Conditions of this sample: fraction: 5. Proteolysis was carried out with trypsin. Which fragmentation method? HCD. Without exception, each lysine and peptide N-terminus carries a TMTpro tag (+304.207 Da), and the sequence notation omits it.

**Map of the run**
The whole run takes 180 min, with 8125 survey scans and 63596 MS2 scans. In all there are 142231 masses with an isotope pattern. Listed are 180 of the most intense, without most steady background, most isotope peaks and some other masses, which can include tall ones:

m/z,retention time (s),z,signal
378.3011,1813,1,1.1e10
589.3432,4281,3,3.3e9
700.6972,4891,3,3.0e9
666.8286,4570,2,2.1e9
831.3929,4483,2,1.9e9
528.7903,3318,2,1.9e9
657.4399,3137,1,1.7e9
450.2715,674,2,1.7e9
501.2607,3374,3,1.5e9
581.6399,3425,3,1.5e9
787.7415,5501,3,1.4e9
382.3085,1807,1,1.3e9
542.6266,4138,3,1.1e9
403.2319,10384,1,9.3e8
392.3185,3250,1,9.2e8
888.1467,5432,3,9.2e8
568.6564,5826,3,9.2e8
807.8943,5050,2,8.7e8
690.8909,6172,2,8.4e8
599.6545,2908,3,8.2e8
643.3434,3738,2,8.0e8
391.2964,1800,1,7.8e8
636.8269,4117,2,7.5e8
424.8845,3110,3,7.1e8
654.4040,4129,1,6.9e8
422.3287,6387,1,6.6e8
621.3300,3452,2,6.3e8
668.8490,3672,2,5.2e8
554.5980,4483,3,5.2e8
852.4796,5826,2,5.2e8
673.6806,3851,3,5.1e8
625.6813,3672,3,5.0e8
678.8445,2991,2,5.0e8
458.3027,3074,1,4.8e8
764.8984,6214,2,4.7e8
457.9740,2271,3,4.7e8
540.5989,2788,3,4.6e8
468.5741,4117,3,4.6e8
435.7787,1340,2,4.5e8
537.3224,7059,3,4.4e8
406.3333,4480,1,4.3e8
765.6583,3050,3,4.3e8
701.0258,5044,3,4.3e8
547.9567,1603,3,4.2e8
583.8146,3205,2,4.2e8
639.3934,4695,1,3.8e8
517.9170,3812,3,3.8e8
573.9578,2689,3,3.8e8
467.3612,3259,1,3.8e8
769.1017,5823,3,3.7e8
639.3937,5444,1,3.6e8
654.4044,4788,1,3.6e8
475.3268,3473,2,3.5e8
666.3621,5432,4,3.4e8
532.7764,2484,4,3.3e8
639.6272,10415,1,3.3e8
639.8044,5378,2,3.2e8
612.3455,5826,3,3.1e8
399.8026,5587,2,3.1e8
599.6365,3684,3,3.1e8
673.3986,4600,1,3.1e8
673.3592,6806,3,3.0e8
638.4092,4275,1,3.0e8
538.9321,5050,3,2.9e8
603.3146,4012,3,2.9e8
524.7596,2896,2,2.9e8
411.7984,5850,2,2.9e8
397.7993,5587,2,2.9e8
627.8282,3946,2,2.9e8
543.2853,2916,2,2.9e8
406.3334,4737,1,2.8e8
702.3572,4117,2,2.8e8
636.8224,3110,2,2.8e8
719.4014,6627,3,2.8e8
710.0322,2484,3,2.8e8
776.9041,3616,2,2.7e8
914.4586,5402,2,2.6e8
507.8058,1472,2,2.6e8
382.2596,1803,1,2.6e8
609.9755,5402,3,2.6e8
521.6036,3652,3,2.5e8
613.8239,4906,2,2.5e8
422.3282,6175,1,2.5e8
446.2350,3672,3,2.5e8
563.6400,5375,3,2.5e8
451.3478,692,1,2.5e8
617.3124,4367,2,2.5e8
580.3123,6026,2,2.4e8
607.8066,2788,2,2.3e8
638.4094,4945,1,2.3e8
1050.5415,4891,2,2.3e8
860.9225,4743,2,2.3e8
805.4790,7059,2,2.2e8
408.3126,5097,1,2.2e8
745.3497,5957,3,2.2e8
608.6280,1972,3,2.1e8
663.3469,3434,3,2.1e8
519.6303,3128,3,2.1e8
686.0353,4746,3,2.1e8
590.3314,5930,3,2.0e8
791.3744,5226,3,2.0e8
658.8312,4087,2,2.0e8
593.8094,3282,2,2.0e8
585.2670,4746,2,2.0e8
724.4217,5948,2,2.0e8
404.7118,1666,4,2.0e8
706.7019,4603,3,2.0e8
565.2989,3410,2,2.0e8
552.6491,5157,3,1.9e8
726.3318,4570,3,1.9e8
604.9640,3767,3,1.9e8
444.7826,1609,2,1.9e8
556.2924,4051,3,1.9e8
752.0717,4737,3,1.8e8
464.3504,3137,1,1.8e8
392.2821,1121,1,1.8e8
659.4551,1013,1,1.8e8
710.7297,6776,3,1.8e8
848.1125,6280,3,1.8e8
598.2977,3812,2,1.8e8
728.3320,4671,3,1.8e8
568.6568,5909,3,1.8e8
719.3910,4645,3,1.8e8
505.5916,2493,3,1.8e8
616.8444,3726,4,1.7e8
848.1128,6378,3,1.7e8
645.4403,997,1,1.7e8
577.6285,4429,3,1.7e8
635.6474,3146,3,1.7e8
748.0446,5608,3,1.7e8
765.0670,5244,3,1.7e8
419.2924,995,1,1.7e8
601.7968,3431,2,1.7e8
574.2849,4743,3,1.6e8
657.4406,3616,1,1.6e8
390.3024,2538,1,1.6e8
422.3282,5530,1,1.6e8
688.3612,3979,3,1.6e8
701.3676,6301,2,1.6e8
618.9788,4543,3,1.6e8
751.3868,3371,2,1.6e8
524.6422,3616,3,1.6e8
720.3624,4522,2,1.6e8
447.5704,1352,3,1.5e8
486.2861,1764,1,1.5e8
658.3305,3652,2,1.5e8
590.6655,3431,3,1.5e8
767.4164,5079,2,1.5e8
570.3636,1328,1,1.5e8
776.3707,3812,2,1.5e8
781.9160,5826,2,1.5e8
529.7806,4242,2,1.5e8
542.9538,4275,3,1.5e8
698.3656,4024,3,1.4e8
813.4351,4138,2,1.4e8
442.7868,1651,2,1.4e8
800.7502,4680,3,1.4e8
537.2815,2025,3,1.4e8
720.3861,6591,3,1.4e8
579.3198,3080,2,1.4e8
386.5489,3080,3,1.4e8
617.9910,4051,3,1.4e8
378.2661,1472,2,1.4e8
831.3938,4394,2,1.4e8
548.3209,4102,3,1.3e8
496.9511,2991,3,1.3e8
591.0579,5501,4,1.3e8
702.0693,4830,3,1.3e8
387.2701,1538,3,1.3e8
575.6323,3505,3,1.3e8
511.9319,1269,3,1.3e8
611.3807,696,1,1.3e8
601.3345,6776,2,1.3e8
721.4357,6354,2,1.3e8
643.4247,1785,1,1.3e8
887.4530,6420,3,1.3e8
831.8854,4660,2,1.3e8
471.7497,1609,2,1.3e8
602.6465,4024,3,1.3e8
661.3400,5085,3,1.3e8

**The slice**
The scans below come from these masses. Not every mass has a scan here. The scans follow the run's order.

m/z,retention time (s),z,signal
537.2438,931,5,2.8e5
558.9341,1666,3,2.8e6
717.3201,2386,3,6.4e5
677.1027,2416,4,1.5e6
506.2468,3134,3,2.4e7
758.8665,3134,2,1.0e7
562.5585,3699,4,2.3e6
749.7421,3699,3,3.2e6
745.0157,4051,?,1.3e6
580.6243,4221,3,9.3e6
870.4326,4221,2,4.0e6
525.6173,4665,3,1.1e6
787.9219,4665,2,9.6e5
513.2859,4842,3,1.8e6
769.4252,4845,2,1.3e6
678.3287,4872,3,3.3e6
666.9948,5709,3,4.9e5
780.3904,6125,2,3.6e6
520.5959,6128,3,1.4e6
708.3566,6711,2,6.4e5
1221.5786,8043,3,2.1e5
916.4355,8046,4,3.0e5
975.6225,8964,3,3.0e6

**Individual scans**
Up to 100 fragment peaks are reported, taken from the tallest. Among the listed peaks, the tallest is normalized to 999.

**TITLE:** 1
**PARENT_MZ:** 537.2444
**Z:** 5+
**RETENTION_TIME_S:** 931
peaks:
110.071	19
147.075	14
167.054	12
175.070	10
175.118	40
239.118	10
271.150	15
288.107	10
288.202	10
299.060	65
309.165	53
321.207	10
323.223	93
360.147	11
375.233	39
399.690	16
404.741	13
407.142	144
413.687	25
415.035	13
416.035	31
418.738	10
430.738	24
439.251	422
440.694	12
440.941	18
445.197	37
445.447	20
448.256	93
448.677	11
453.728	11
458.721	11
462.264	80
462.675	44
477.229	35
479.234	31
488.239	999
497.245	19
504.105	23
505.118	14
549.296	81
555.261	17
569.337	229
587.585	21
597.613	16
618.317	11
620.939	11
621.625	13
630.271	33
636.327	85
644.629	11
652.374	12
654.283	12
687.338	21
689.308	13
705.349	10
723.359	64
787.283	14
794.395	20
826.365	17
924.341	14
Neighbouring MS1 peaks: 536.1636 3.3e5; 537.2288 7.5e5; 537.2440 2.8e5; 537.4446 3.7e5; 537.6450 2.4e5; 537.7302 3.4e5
Peptide call: NRHS[+79.9663]PDHPGM[+15.9949]GSSQASSSSSLR
P(correct): 40%
Next best: NRHSPDHPGM[+15.9949]GS[+79.9663]SQASSSSSLR (15%); NRHSPDHPGM[+15.9949]GSS[+79.9663]QASSSSSLR (15%)
Assigned peaks for the first candidate:
636.327: y6
549.296: y5
462.264: y4
723.359: y7
175.118: y1
375.233: y3
630.271: b14³⁺
587.585: b13³⁺
794.395: y8
110.071: imm H
618.317: y6-H2O
288.202: y2
705.349: y7-H2O

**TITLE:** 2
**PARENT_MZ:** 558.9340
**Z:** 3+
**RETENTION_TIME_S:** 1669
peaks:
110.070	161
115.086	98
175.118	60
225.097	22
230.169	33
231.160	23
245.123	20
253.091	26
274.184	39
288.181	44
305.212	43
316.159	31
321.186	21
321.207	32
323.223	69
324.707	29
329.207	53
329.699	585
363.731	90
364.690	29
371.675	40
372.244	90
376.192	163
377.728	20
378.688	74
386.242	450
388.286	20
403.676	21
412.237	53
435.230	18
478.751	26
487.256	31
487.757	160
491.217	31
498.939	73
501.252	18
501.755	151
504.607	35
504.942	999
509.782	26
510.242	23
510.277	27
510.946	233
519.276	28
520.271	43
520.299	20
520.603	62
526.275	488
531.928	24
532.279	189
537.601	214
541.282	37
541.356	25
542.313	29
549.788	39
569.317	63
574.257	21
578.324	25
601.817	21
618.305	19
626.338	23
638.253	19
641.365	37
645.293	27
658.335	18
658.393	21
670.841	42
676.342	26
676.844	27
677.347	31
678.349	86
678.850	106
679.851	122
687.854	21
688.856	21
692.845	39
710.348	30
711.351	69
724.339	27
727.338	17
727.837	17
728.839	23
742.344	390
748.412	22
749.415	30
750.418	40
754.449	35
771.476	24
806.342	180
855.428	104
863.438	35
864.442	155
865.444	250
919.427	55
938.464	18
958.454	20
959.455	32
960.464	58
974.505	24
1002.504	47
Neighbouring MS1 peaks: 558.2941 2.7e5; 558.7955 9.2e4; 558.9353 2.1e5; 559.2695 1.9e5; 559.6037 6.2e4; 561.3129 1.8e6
Peptide call: RNT[+79.9663]LPAM[+15.9949]DNSR
P(correct): 99%
Assigned peaks:
329.699: b3-H3PO4²⁺
526.275: parent-H3PO4³⁺
386.242: b4-H3PO4²⁺
742.344: y7-CH4SO
537.601: parent-CH4SO³⁺
806.342: y7
376.192: y3
855.428: y8-CH4SO
378.688: b3²⁺
175.118: y1
919.427: y8
288.181: b2²⁺
305.212: tag ion
371.675: y7-CH4SO²⁺
491.217: y4
519.276: b6²⁺
645.293: y6-CH4SO
771.476: b4-H3PO4
231.160: b1²⁺
658.393: b3-H3PO4
403.676: y7²⁺
574.257: y5-CH4SO
245.123: y2-NH3
638.253: y5
435.230: b4²⁺
658.335: b9-H3PO4²⁺

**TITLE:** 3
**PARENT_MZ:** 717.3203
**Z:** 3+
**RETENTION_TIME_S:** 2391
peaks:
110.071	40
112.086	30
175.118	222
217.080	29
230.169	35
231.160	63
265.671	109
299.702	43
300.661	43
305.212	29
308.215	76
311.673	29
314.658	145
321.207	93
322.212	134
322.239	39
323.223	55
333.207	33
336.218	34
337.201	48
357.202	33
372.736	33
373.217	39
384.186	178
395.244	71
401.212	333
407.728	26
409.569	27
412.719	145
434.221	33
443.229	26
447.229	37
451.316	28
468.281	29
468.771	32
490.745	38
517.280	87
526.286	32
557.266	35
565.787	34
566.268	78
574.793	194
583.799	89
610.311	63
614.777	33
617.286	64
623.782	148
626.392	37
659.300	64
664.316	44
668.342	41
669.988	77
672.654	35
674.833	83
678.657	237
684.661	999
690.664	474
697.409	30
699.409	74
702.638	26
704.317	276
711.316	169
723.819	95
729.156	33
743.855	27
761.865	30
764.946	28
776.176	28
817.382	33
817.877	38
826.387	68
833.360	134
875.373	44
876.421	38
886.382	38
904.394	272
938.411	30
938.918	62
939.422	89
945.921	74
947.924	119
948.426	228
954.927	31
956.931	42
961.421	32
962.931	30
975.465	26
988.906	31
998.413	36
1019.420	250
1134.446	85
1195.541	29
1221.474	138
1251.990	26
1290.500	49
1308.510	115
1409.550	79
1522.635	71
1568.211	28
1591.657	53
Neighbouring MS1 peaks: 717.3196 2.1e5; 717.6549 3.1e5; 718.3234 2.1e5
Peptide call: RS[+79.9663]LTSSDDAESSEPER
P(correct): 99%
Assigned peaks:
684.661: parent-H3PO4³⁺
401.212: y3
704.317: y6
904.394: y8
1019.420: y9
175.118: y1
574.793: b8-H3PO4²⁺
384.186: y3-NH3
711.316: parent-H2O³⁺
623.782: b8²⁺
412.719: b4-H2O²⁺
314.658: b2²⁺
1221.474: y11
322.212: b3-H3PO4²⁺
833.360: y7
1308.510: y12
265.671: b2-H3PO4²⁺
723.819: b10²⁺
939.422: b15-H3PO4²⁺
517.280: b7-H3PO4²⁺
1134.446: y10
674.833: b10-H3PO4²⁺
1409.550: y13
566.268: b7²⁺
1522.635: y14
826.387: b13-H3PO4²⁺
617.286: y5
659.300: b9²⁺
610.311: b9-H3PO4²⁺
231.160: b1²⁺
1591.657: y15-H3PO4
1290.500: y12-H2O
875.373: b13²⁺
886.382: y8-H2O
557.266: b7-H2O²⁺
614.777: b8-H2O²⁺
372.736: b4-H3PO4²⁺
761.865: b12-H3PO4²⁺
112.086: imm R-NH3
217.080: internal ES
305.212: tag ion

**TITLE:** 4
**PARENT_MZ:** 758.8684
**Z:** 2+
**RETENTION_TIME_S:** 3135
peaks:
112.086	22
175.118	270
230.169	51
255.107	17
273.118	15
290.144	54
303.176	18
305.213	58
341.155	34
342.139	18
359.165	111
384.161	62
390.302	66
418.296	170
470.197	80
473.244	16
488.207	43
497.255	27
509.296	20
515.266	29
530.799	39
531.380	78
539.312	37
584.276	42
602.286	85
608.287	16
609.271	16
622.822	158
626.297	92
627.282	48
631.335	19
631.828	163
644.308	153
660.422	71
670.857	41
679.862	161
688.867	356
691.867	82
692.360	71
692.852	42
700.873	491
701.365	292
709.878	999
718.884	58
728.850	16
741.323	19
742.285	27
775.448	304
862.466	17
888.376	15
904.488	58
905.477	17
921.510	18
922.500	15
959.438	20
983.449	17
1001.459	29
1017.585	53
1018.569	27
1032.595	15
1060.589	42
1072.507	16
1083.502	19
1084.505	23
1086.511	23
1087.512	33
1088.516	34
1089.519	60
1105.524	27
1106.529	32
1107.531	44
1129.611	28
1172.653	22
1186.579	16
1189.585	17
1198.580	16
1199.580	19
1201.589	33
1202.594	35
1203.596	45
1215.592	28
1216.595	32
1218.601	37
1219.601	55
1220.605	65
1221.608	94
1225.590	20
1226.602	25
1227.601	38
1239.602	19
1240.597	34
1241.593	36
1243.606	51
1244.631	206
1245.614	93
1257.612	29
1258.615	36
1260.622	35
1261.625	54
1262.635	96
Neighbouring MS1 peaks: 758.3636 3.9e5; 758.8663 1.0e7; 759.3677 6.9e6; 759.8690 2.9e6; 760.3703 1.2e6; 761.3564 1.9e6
Peptide call: LIEDERS[+79.9663]DR
P(correct): 99%
Assigned peaks:
709.878: parent-H3PO4²⁺
775.448: b4
175.118: y1
1244.631: b8-H3PO4
418.296: b1
622.822: b8-H3PO4²⁺
644.308: y5-H3PO4
359.165: y3-H3PO4
531.380: b2
660.422: b3
390.302: a1
305.213: tag ion
904.488: b5
290.144: y2
1060.589: b6
530.799: b6²⁺
515.266: y4-H3PO4
1001.459: y8-H3PO4
1129.611: b7-H3PO4
742.285: y5
112.086: imm R-NH3
273.118: y2-NH3
888.376: y7-H3PO4
1032.595: a6

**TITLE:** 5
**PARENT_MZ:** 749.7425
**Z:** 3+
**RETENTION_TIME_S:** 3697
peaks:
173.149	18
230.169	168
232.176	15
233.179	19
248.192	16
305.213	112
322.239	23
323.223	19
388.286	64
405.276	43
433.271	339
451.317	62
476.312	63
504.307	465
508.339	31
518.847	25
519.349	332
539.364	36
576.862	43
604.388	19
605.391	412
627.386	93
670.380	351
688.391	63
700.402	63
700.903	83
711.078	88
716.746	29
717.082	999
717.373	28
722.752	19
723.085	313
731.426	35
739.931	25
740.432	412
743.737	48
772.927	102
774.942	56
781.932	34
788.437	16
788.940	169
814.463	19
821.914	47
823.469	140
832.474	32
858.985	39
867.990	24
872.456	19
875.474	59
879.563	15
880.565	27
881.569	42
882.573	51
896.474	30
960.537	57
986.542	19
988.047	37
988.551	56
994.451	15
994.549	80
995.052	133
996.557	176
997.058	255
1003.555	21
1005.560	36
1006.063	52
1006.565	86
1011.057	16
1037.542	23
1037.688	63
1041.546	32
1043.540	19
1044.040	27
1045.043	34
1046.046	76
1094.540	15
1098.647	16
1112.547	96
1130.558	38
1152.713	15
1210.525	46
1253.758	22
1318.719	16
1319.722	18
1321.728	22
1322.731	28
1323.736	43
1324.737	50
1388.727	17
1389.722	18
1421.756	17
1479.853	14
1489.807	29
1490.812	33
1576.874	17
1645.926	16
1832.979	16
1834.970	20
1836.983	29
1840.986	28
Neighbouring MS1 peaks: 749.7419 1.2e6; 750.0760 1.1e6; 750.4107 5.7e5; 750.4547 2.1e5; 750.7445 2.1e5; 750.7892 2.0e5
Peptide call: QAPS[+79.9663]PETDKPGK
P(correct): 99%
Assigned peaks:
717.082: parent-H3PO4³⁺
504.307: b2
605.391: y3
740.432: y8²⁺
670.380: b4-H3PO4
433.271: b1
519.349: y4²⁺
823.469: y10-H3PO4²⁺
305.213: tag ion
772.927: b9-H3PO4²⁺
1112.547: b8-H3PO4
627.386: y6²⁺
476.312: a2
1037.688: y4
451.317: y1
875.474: internal PETDK
774.942: y9-H3PO4²⁺
743.737: parent-H2O³⁺
821.914: b9²⁺
1210.525: b8
576.862: y5²⁺
405.276: a1
858.985: y11-H3PO4²⁺
731.426: y8-H2O²⁺
508.339: y2
896.474: b6-H3PO4
1253.758: y6
872.456: y10²⁺
1645.926: y10-H3PO4
994.451: b6
1152.713: y5
1479.853: y8

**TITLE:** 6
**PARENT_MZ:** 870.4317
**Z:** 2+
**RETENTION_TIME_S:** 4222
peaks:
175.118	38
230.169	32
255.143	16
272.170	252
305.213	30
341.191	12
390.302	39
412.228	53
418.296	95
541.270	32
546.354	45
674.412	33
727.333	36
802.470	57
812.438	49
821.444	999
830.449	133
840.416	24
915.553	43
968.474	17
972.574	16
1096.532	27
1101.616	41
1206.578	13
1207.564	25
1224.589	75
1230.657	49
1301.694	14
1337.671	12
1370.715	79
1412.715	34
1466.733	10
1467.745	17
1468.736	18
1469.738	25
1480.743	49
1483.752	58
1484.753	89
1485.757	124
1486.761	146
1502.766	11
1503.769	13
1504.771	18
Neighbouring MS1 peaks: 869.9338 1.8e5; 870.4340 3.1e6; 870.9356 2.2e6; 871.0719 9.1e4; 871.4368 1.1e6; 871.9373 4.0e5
Peptide call: IQQQLGEEAS[+79.9663]PR
P(correct): 99%
Assigned peaks:
821.444: parent-H3PO4²⁺
272.170: y2
418.296: b1
1370.715: b10-H3PO4
1224.589: y11-H3PO4
802.470: b4
412.228: y4-H3PO4
1230.657: b8
546.354: b2
915.553: b5
1101.616: b7
390.302: a1
175.118: y1
727.333: y7-H3PO4
674.412: b3
541.270: y5-H3PO4
305.213: tag ion
1096.532: y10-H3PO4
840.416: y8-H3PO4
968.474: y9-H3PO4
972.574: b6
255.143: y2-NH3
1301.694: b9
341.191: y3-H3PO4

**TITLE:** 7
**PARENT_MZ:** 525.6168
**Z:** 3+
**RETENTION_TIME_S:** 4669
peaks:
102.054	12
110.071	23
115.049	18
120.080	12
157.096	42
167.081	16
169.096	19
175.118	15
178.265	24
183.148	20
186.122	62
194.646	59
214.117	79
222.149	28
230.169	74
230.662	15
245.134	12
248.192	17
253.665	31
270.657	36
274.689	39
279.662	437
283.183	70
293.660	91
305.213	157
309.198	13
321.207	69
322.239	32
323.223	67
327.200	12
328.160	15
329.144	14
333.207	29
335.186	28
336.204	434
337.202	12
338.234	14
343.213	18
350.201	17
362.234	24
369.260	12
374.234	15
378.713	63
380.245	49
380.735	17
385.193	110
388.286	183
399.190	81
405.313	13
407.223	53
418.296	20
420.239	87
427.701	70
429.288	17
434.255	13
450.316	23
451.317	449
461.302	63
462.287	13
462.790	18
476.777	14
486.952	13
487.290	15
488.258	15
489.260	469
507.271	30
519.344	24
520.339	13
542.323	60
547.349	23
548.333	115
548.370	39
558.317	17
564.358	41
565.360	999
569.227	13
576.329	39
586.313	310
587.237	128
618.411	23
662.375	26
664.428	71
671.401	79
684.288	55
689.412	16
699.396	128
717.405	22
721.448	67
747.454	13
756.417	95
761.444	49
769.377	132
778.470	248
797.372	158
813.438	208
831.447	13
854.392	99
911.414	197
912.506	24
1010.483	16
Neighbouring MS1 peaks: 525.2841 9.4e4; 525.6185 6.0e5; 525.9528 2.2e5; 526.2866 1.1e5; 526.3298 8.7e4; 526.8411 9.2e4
Peptide call: DS[+79.9663]PLGGVNK
P(correct): 99%
Assigned peaks:
565.360: y2
489.260: b2-H3PO4
451.317: y1
586.313: b3-H3PO4
778.470: y5
813.438: b6-H3PO4
911.414: b6
797.372: b4
305.213: tag ion
769.377: a4
587.237: b2
699.396: b4-H3PO4
548.333: y2-NH3
854.392: b5
756.417: b5-H3PO4
420.239: b1
214.117: internal VN
664.428: y3
283.183: y2²⁺
721.448: y4
186.122: internal VN-CO
684.288: b3
761.444: y5-NH3
157.096: internal GV
912.506: b7-H3PO4
547.349: y2-H2O
115.049: internal GG
1010.483: b7
328.160: internal GGVN
569.227: b2-H2O
327.200: internal LGGV

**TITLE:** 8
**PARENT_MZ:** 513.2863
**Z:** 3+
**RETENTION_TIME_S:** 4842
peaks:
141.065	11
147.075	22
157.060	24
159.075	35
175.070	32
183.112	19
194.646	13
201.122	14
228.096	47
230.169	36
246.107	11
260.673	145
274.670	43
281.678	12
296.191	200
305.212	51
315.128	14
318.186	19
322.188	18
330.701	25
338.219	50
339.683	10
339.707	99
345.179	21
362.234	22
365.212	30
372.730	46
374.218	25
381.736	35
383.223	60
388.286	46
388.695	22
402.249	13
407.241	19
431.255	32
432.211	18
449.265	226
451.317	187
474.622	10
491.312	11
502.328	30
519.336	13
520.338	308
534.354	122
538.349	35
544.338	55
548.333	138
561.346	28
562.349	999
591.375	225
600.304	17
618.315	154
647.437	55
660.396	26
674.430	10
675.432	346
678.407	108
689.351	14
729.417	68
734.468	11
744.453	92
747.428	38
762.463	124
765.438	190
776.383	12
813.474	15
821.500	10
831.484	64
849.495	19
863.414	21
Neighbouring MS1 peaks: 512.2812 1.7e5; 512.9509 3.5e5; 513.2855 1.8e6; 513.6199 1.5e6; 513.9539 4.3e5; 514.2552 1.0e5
Peptide call: GSLISSAS[+79.9663]K
P(correct): 99%
Assigned peaks:
562.349: b3
675.432: b4
520.338: y2-H3PO4
449.265: b2
591.375: y3-H3PO4
296.191: y3-H3PO4²⁺
765.438: y5-H3PO4
451.317: y1
618.315: y2
260.673: y2-H3PO4²⁺
762.463: b5
534.354: a3
678.407: y4-H3PO4
339.707: y4-H3PO4²⁺
744.453: b5-H2O
831.484: b6-H2O
383.223: y5-H3PO4²⁺
647.437: a4
544.338: b3-H2O
305.212: tag ion
228.096: internal SSA-H2O
159.075: internal SA
175.070: internal SS
431.255: b2-H2O
157.060: internal SS-H2O
147.075: internal SS-CO
388.695: y4²⁺
362.234: b1
863.414: y5
345.179: y3²⁺
849.495: b6
183.112: internal SL-H2O
432.211: y5²⁺
600.304: y2-H2O
201.122: internal SL
689.351: y3
776.383: y4
141.065: internal SA-H2O
246.107: internal SSA
734.468: a5
821.500: a6

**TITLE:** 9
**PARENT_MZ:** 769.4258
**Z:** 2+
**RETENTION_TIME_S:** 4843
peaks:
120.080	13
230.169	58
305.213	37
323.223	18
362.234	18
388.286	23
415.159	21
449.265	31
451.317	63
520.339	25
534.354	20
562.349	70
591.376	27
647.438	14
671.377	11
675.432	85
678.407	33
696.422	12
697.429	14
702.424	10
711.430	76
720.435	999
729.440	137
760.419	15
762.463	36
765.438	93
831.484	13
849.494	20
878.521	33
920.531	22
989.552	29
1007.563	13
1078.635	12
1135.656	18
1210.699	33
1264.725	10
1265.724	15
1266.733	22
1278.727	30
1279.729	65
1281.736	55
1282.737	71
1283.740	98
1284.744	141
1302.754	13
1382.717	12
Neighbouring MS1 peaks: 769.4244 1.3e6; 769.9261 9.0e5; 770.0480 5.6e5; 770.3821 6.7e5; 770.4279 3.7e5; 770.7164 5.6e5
The same neutral mass as scan 8, in a different charge state and at about the same time. The peaks in common include that scan's b1, b2, b3, b4, b5, b6 and y1.
Peptide call: GSLISSAS[+79.9663]K
P(correct): 99%
Assigned peaks:
720.435: parent-H3PO4²⁺
765.438: y5-H3PO4
675.432: b4
562.349: b3
451.317: y1
305.213: tag ion
762.463: b5
878.521: y6-H3PO4
678.407: y4-H3PO4
449.265: b2
989.552: b8-H3PO4
591.376: y3-H3PO4
520.339: y2-H3PO4
920.531: b7
534.354: a3
849.494: b6
362.234: b1
760.419: parent-H2O²⁺
647.438: a4
831.484: b6-H2O
1078.635: y8-H3PO4

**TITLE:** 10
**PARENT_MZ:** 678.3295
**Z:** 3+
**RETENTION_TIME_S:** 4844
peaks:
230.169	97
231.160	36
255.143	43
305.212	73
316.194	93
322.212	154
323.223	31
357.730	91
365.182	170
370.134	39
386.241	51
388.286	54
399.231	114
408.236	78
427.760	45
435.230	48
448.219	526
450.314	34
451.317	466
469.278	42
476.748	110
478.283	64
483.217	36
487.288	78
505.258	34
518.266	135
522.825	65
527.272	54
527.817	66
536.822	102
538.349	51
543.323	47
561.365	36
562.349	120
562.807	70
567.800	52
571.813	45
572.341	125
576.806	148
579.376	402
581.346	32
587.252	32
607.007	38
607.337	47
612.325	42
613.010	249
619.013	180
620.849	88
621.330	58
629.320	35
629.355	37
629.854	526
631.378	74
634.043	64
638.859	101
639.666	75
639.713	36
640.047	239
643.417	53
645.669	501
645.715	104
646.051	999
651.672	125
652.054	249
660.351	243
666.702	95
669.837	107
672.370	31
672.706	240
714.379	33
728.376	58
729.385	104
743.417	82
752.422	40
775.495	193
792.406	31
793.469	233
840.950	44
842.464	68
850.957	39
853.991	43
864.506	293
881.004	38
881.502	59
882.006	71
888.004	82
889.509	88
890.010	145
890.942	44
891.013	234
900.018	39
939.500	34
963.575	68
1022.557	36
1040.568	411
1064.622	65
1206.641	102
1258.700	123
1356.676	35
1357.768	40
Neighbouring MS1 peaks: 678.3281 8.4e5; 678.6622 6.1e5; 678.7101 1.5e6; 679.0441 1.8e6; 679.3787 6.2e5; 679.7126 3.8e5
Peptide call: TRS[+79.9663]PS[+79.9663]PTLGESLAPR
P(correct): 80%
Assigned peaks:
448.219: b5-H3PO4²⁺
645.669: parent-H3PO4³⁺
1040.568: y10
365.182: b3²⁺
729.385: y7
1206.641: y12-H3PO4
316.194: b3-H3PO4²⁺
631.378: b3-H3PO4
305.212: tag ion
842.464: y8
543.323: y5
255.143: y2-NH3
1022.557: y10-H2O
587.252: b7-H2O²⁺
672.370: y6

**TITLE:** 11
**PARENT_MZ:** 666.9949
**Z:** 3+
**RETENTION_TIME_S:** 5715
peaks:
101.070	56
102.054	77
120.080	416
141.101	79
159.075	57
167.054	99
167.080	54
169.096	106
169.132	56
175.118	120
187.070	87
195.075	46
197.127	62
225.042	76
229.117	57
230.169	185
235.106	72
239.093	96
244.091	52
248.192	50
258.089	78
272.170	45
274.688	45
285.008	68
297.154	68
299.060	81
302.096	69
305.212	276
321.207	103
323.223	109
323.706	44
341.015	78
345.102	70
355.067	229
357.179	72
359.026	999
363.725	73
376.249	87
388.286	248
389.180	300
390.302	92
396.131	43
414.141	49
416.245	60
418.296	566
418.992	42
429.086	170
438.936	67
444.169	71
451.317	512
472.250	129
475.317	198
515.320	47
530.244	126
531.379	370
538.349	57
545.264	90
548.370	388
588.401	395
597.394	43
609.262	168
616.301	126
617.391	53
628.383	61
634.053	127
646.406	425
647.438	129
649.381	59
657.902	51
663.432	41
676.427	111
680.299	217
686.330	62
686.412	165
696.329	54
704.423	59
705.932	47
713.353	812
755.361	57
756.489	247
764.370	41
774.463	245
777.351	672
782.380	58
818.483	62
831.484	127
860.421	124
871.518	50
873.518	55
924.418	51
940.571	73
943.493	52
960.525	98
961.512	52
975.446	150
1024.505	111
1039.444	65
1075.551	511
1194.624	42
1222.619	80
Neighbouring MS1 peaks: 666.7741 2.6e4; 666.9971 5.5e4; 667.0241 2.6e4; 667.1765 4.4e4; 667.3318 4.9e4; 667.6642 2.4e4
Peptide call: ILDQGEDFPASEM[+15.9949]AR
P(correct): 99%
Assigned peaks:
713.353: y7-CH4SO
777.351: y7
418.296: b1
1075.551: b7
646.406: b3
120.080: imm F
531.379: b2
389.180: y7²⁺
305.212: tag ion
774.463: b4
680.299: y6
609.262: y5
975.446: y9-CH4SO
831.484: b5
616.301: y6-CH4SO
860.421: y8-CH4SO
175.118: y1
960.525: b6
390.302: a1
545.264: y5-CH4SO
1222.619: b8
102.054: imm E
357.179: y7-CH4SO²⁺
302.096: internal GED
1039.444: y9
101.070: imm Q
943.493: b6-NH3
924.418: y8
1194.624: a8

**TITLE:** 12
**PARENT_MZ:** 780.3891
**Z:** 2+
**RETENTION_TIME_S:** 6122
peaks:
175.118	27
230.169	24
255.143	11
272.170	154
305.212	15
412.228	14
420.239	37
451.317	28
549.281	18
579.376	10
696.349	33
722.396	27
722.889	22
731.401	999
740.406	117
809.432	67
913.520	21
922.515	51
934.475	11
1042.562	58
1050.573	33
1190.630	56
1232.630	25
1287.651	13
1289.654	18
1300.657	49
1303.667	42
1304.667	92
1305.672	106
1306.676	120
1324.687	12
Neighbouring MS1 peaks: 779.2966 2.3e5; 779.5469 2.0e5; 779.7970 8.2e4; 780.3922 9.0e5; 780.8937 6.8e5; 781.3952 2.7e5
Peptide call: DEFLIQAS[+79.9663]PR
P(correct): 98%
Assigned peaks:
731.401: parent-H3PO4²⁺
272.170: y2
809.432: b4
1042.562: y9-H3PO4
1190.630: b8-H3PO4
922.515: b5
420.239: b1
1050.573: b6
696.349: b3
175.118: y1
913.520: y8-H3PO4
549.281: b2
305.212: tag ion
412.228: y4-H3PO4
255.143: y2-NH3

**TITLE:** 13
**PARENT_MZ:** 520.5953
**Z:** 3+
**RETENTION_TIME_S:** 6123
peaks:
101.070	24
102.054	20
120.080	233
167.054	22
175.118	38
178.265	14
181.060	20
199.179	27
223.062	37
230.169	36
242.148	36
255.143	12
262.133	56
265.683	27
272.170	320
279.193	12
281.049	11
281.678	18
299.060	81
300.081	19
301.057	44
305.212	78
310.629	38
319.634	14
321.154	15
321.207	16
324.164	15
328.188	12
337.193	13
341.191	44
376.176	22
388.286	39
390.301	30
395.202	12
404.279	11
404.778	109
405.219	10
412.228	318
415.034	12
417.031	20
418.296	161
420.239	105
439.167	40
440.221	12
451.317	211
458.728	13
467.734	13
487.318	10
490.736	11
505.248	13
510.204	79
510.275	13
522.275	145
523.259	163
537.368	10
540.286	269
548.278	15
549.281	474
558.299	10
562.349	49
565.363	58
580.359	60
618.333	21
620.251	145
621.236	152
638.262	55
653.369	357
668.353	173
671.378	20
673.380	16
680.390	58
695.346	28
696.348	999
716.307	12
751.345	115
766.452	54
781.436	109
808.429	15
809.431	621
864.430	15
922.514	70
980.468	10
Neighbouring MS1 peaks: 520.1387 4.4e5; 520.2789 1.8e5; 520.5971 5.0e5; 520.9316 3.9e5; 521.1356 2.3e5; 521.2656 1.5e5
The same neutral mass as scan 12, in a different charge state and at about the same time. Recurring here: that scan's b1, b2, b3, b4, b5, y1 and y2.
Peptide call: DEFLIQAS[+79.9663]PR
P(correct): 99%
Assigned peaks:
696.348: b3
809.431: b4
549.281: b2
653.369: y6-H3PO4
272.170: y2
412.228: y4-H3PO4
540.286: y5-H3PO4
120.080: imm F
668.353: a3
621.236: y5-NH3
620.251: y5-H2O
751.345: y6
781.436: a4
420.239: b1
510.204: y4
305.212: tag ion
922.514: b5
638.262: y5
766.452: y7-H3PO4
341.191: y3-H3PO4
439.167: y3
310.629: y5-H2O²⁺
175.118: y1
242.148: internal IQ
101.070: imm Q
376.176: y6²⁺
102.054: imm E
864.430: y7
319.634: y5²⁺
255.143: y2-NH3

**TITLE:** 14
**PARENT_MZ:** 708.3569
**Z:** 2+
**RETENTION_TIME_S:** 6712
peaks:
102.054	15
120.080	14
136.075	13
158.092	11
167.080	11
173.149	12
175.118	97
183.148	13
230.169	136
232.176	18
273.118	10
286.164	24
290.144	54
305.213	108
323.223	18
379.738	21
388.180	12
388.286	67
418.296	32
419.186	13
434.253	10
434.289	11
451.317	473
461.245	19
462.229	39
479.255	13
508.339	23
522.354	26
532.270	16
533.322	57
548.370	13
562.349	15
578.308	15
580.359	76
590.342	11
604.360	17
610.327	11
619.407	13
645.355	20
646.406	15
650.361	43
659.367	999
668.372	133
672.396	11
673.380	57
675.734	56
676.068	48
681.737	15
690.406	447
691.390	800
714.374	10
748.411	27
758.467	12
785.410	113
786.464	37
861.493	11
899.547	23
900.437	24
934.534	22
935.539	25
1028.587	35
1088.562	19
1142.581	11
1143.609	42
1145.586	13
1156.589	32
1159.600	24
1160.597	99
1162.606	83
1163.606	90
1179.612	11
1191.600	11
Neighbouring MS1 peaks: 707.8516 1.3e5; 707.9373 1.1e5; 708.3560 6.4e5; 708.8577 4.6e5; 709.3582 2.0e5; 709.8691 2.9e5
Peptide call: LDAS[+79.9663]ILEDR
P(correct): 99%
Assigned peaks:
659.367: parent-H3PO4²⁺
785.410: y7-H3PO4
305.213: tag ion
175.118: y1
533.322: b2
673.380: b4-H3PO4
290.144: y2
1143.609: b8-H3PO4
786.464: b5-H3PO4
1028.587: b7-H3PO4
418.296: b1
900.437: y8-H3PO4
899.547: b6-H3PO4
645.355: y5
604.360: b3
532.270: y4
102.054: imm E
419.186: y3
158.092: y1-NH3
273.118: y2-NH3
714.374: y6-H3PO4

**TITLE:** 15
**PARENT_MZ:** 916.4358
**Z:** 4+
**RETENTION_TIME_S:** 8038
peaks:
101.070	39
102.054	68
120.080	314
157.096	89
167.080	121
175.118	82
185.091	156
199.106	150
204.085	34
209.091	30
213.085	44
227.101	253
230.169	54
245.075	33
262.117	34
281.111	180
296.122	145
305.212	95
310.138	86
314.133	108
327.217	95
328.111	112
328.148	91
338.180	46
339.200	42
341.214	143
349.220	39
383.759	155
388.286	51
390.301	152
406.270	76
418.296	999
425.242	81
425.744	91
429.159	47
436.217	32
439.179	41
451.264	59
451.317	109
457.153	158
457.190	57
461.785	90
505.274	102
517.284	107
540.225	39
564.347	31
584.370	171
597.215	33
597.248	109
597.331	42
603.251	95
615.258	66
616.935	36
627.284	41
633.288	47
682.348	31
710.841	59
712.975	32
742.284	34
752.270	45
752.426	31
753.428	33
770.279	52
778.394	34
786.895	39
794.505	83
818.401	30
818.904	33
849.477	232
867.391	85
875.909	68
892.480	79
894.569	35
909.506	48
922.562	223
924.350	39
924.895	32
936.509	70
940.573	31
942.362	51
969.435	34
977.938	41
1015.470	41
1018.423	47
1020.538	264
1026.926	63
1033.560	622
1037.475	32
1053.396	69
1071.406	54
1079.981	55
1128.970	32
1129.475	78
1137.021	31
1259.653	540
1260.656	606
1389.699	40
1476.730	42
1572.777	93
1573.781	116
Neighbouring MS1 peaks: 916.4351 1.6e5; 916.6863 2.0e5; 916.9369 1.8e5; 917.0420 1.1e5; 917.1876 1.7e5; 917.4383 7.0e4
Peptide call: IPS[+79.9663]PLQPETEGTPDDEPSEPEPSPSTLIYR
P(correct): 98%
Assigned peaks:
418.296: b1
1033.560: y9
1260.656: y11 13C
1259.653: y11
1020.538: b6
227.101: internal PE
849.477: y7
922.562: b6-H3PO4
584.370: b3-H3PO4
457.153: internal PDDE
185.091: internal PS
390.301: a1
199.106: internal TP
296.122: internal TPD-H2O
167.080: internal PS-H2O
1573.781: y14 13C
328.111: internal PDD
314.133: internal TPD
517.284: y9²⁺
305.212: tag ion
603.251: internal PS[+79.9663]PLQ
1572.777: y14
328.148: internal PET
157.096: internal PS-CO
310.138: internal PET-H2O
794.505: b5-H3PO4
175.118: y1
425.242: y7²⁺
892.480: b5
936.509: y8
102.054: imm E
615.258: internal PETEGT
451.264: y3
457.190: internal PETE
429.159: internal TPDD
338.180: y2
213.085: internal PD
1476.730: b10
339.200: internal PLQ
786.895: y14²⁺
101.070: imm Q
540.225: internal PSEPE
245.075: internal DE
564.347: y4
682.348: b3
752.426: y6
209.091: internal PE-H2O

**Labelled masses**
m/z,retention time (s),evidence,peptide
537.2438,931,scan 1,NRHS[+79.9663]PDHPGM[+15.9949]GSSQASSSSSLR (only a guess)
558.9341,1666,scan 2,RNT[+79.9663]LPAM[+15.9949]DNSR
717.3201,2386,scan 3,RS[+79.9663]LTSSDDAESSEPER
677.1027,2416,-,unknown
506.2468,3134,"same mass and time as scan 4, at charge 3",LIEDERS[+79.9663]DR
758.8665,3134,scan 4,LIEDERS[+79.9663]DR
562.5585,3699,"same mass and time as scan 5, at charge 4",QAPS[+79.9663]PETDKPGK
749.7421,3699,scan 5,QAPS[+79.9663]PETDKPGK
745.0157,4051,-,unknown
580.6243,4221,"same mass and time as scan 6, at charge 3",IQQQLGEEAS[+79.9663]PR
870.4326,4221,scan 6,IQQQLGEEAS[+79.9663]PR
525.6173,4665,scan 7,DS[+79.9663]PLGGVNK
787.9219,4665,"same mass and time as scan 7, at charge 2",DS[+79.9663]PLGGVNK
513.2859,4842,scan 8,GSLISSAS[+79.9663]K
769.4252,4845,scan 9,GSLISSAS[+79.9663]K
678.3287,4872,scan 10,TRS[+79.9663]PS[+79.9663]PTLGESLAPR (uncertain)
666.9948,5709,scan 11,ILDQGEDFPASEM[+15.9949]AR
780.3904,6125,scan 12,DEFLIQAS[+79.9663]PR
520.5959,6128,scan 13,DEFLIQAS[+79.9663]PR
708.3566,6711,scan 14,LDAS[+79.9663]ILEDR
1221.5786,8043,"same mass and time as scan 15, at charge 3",IPS[+79.9663]PLQPETEGTPDDEPSEPEPSPSTLIYR
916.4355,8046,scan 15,IPS[+79.9663]PLQPETEGTPDDEPSEPEPSPSTLIYR
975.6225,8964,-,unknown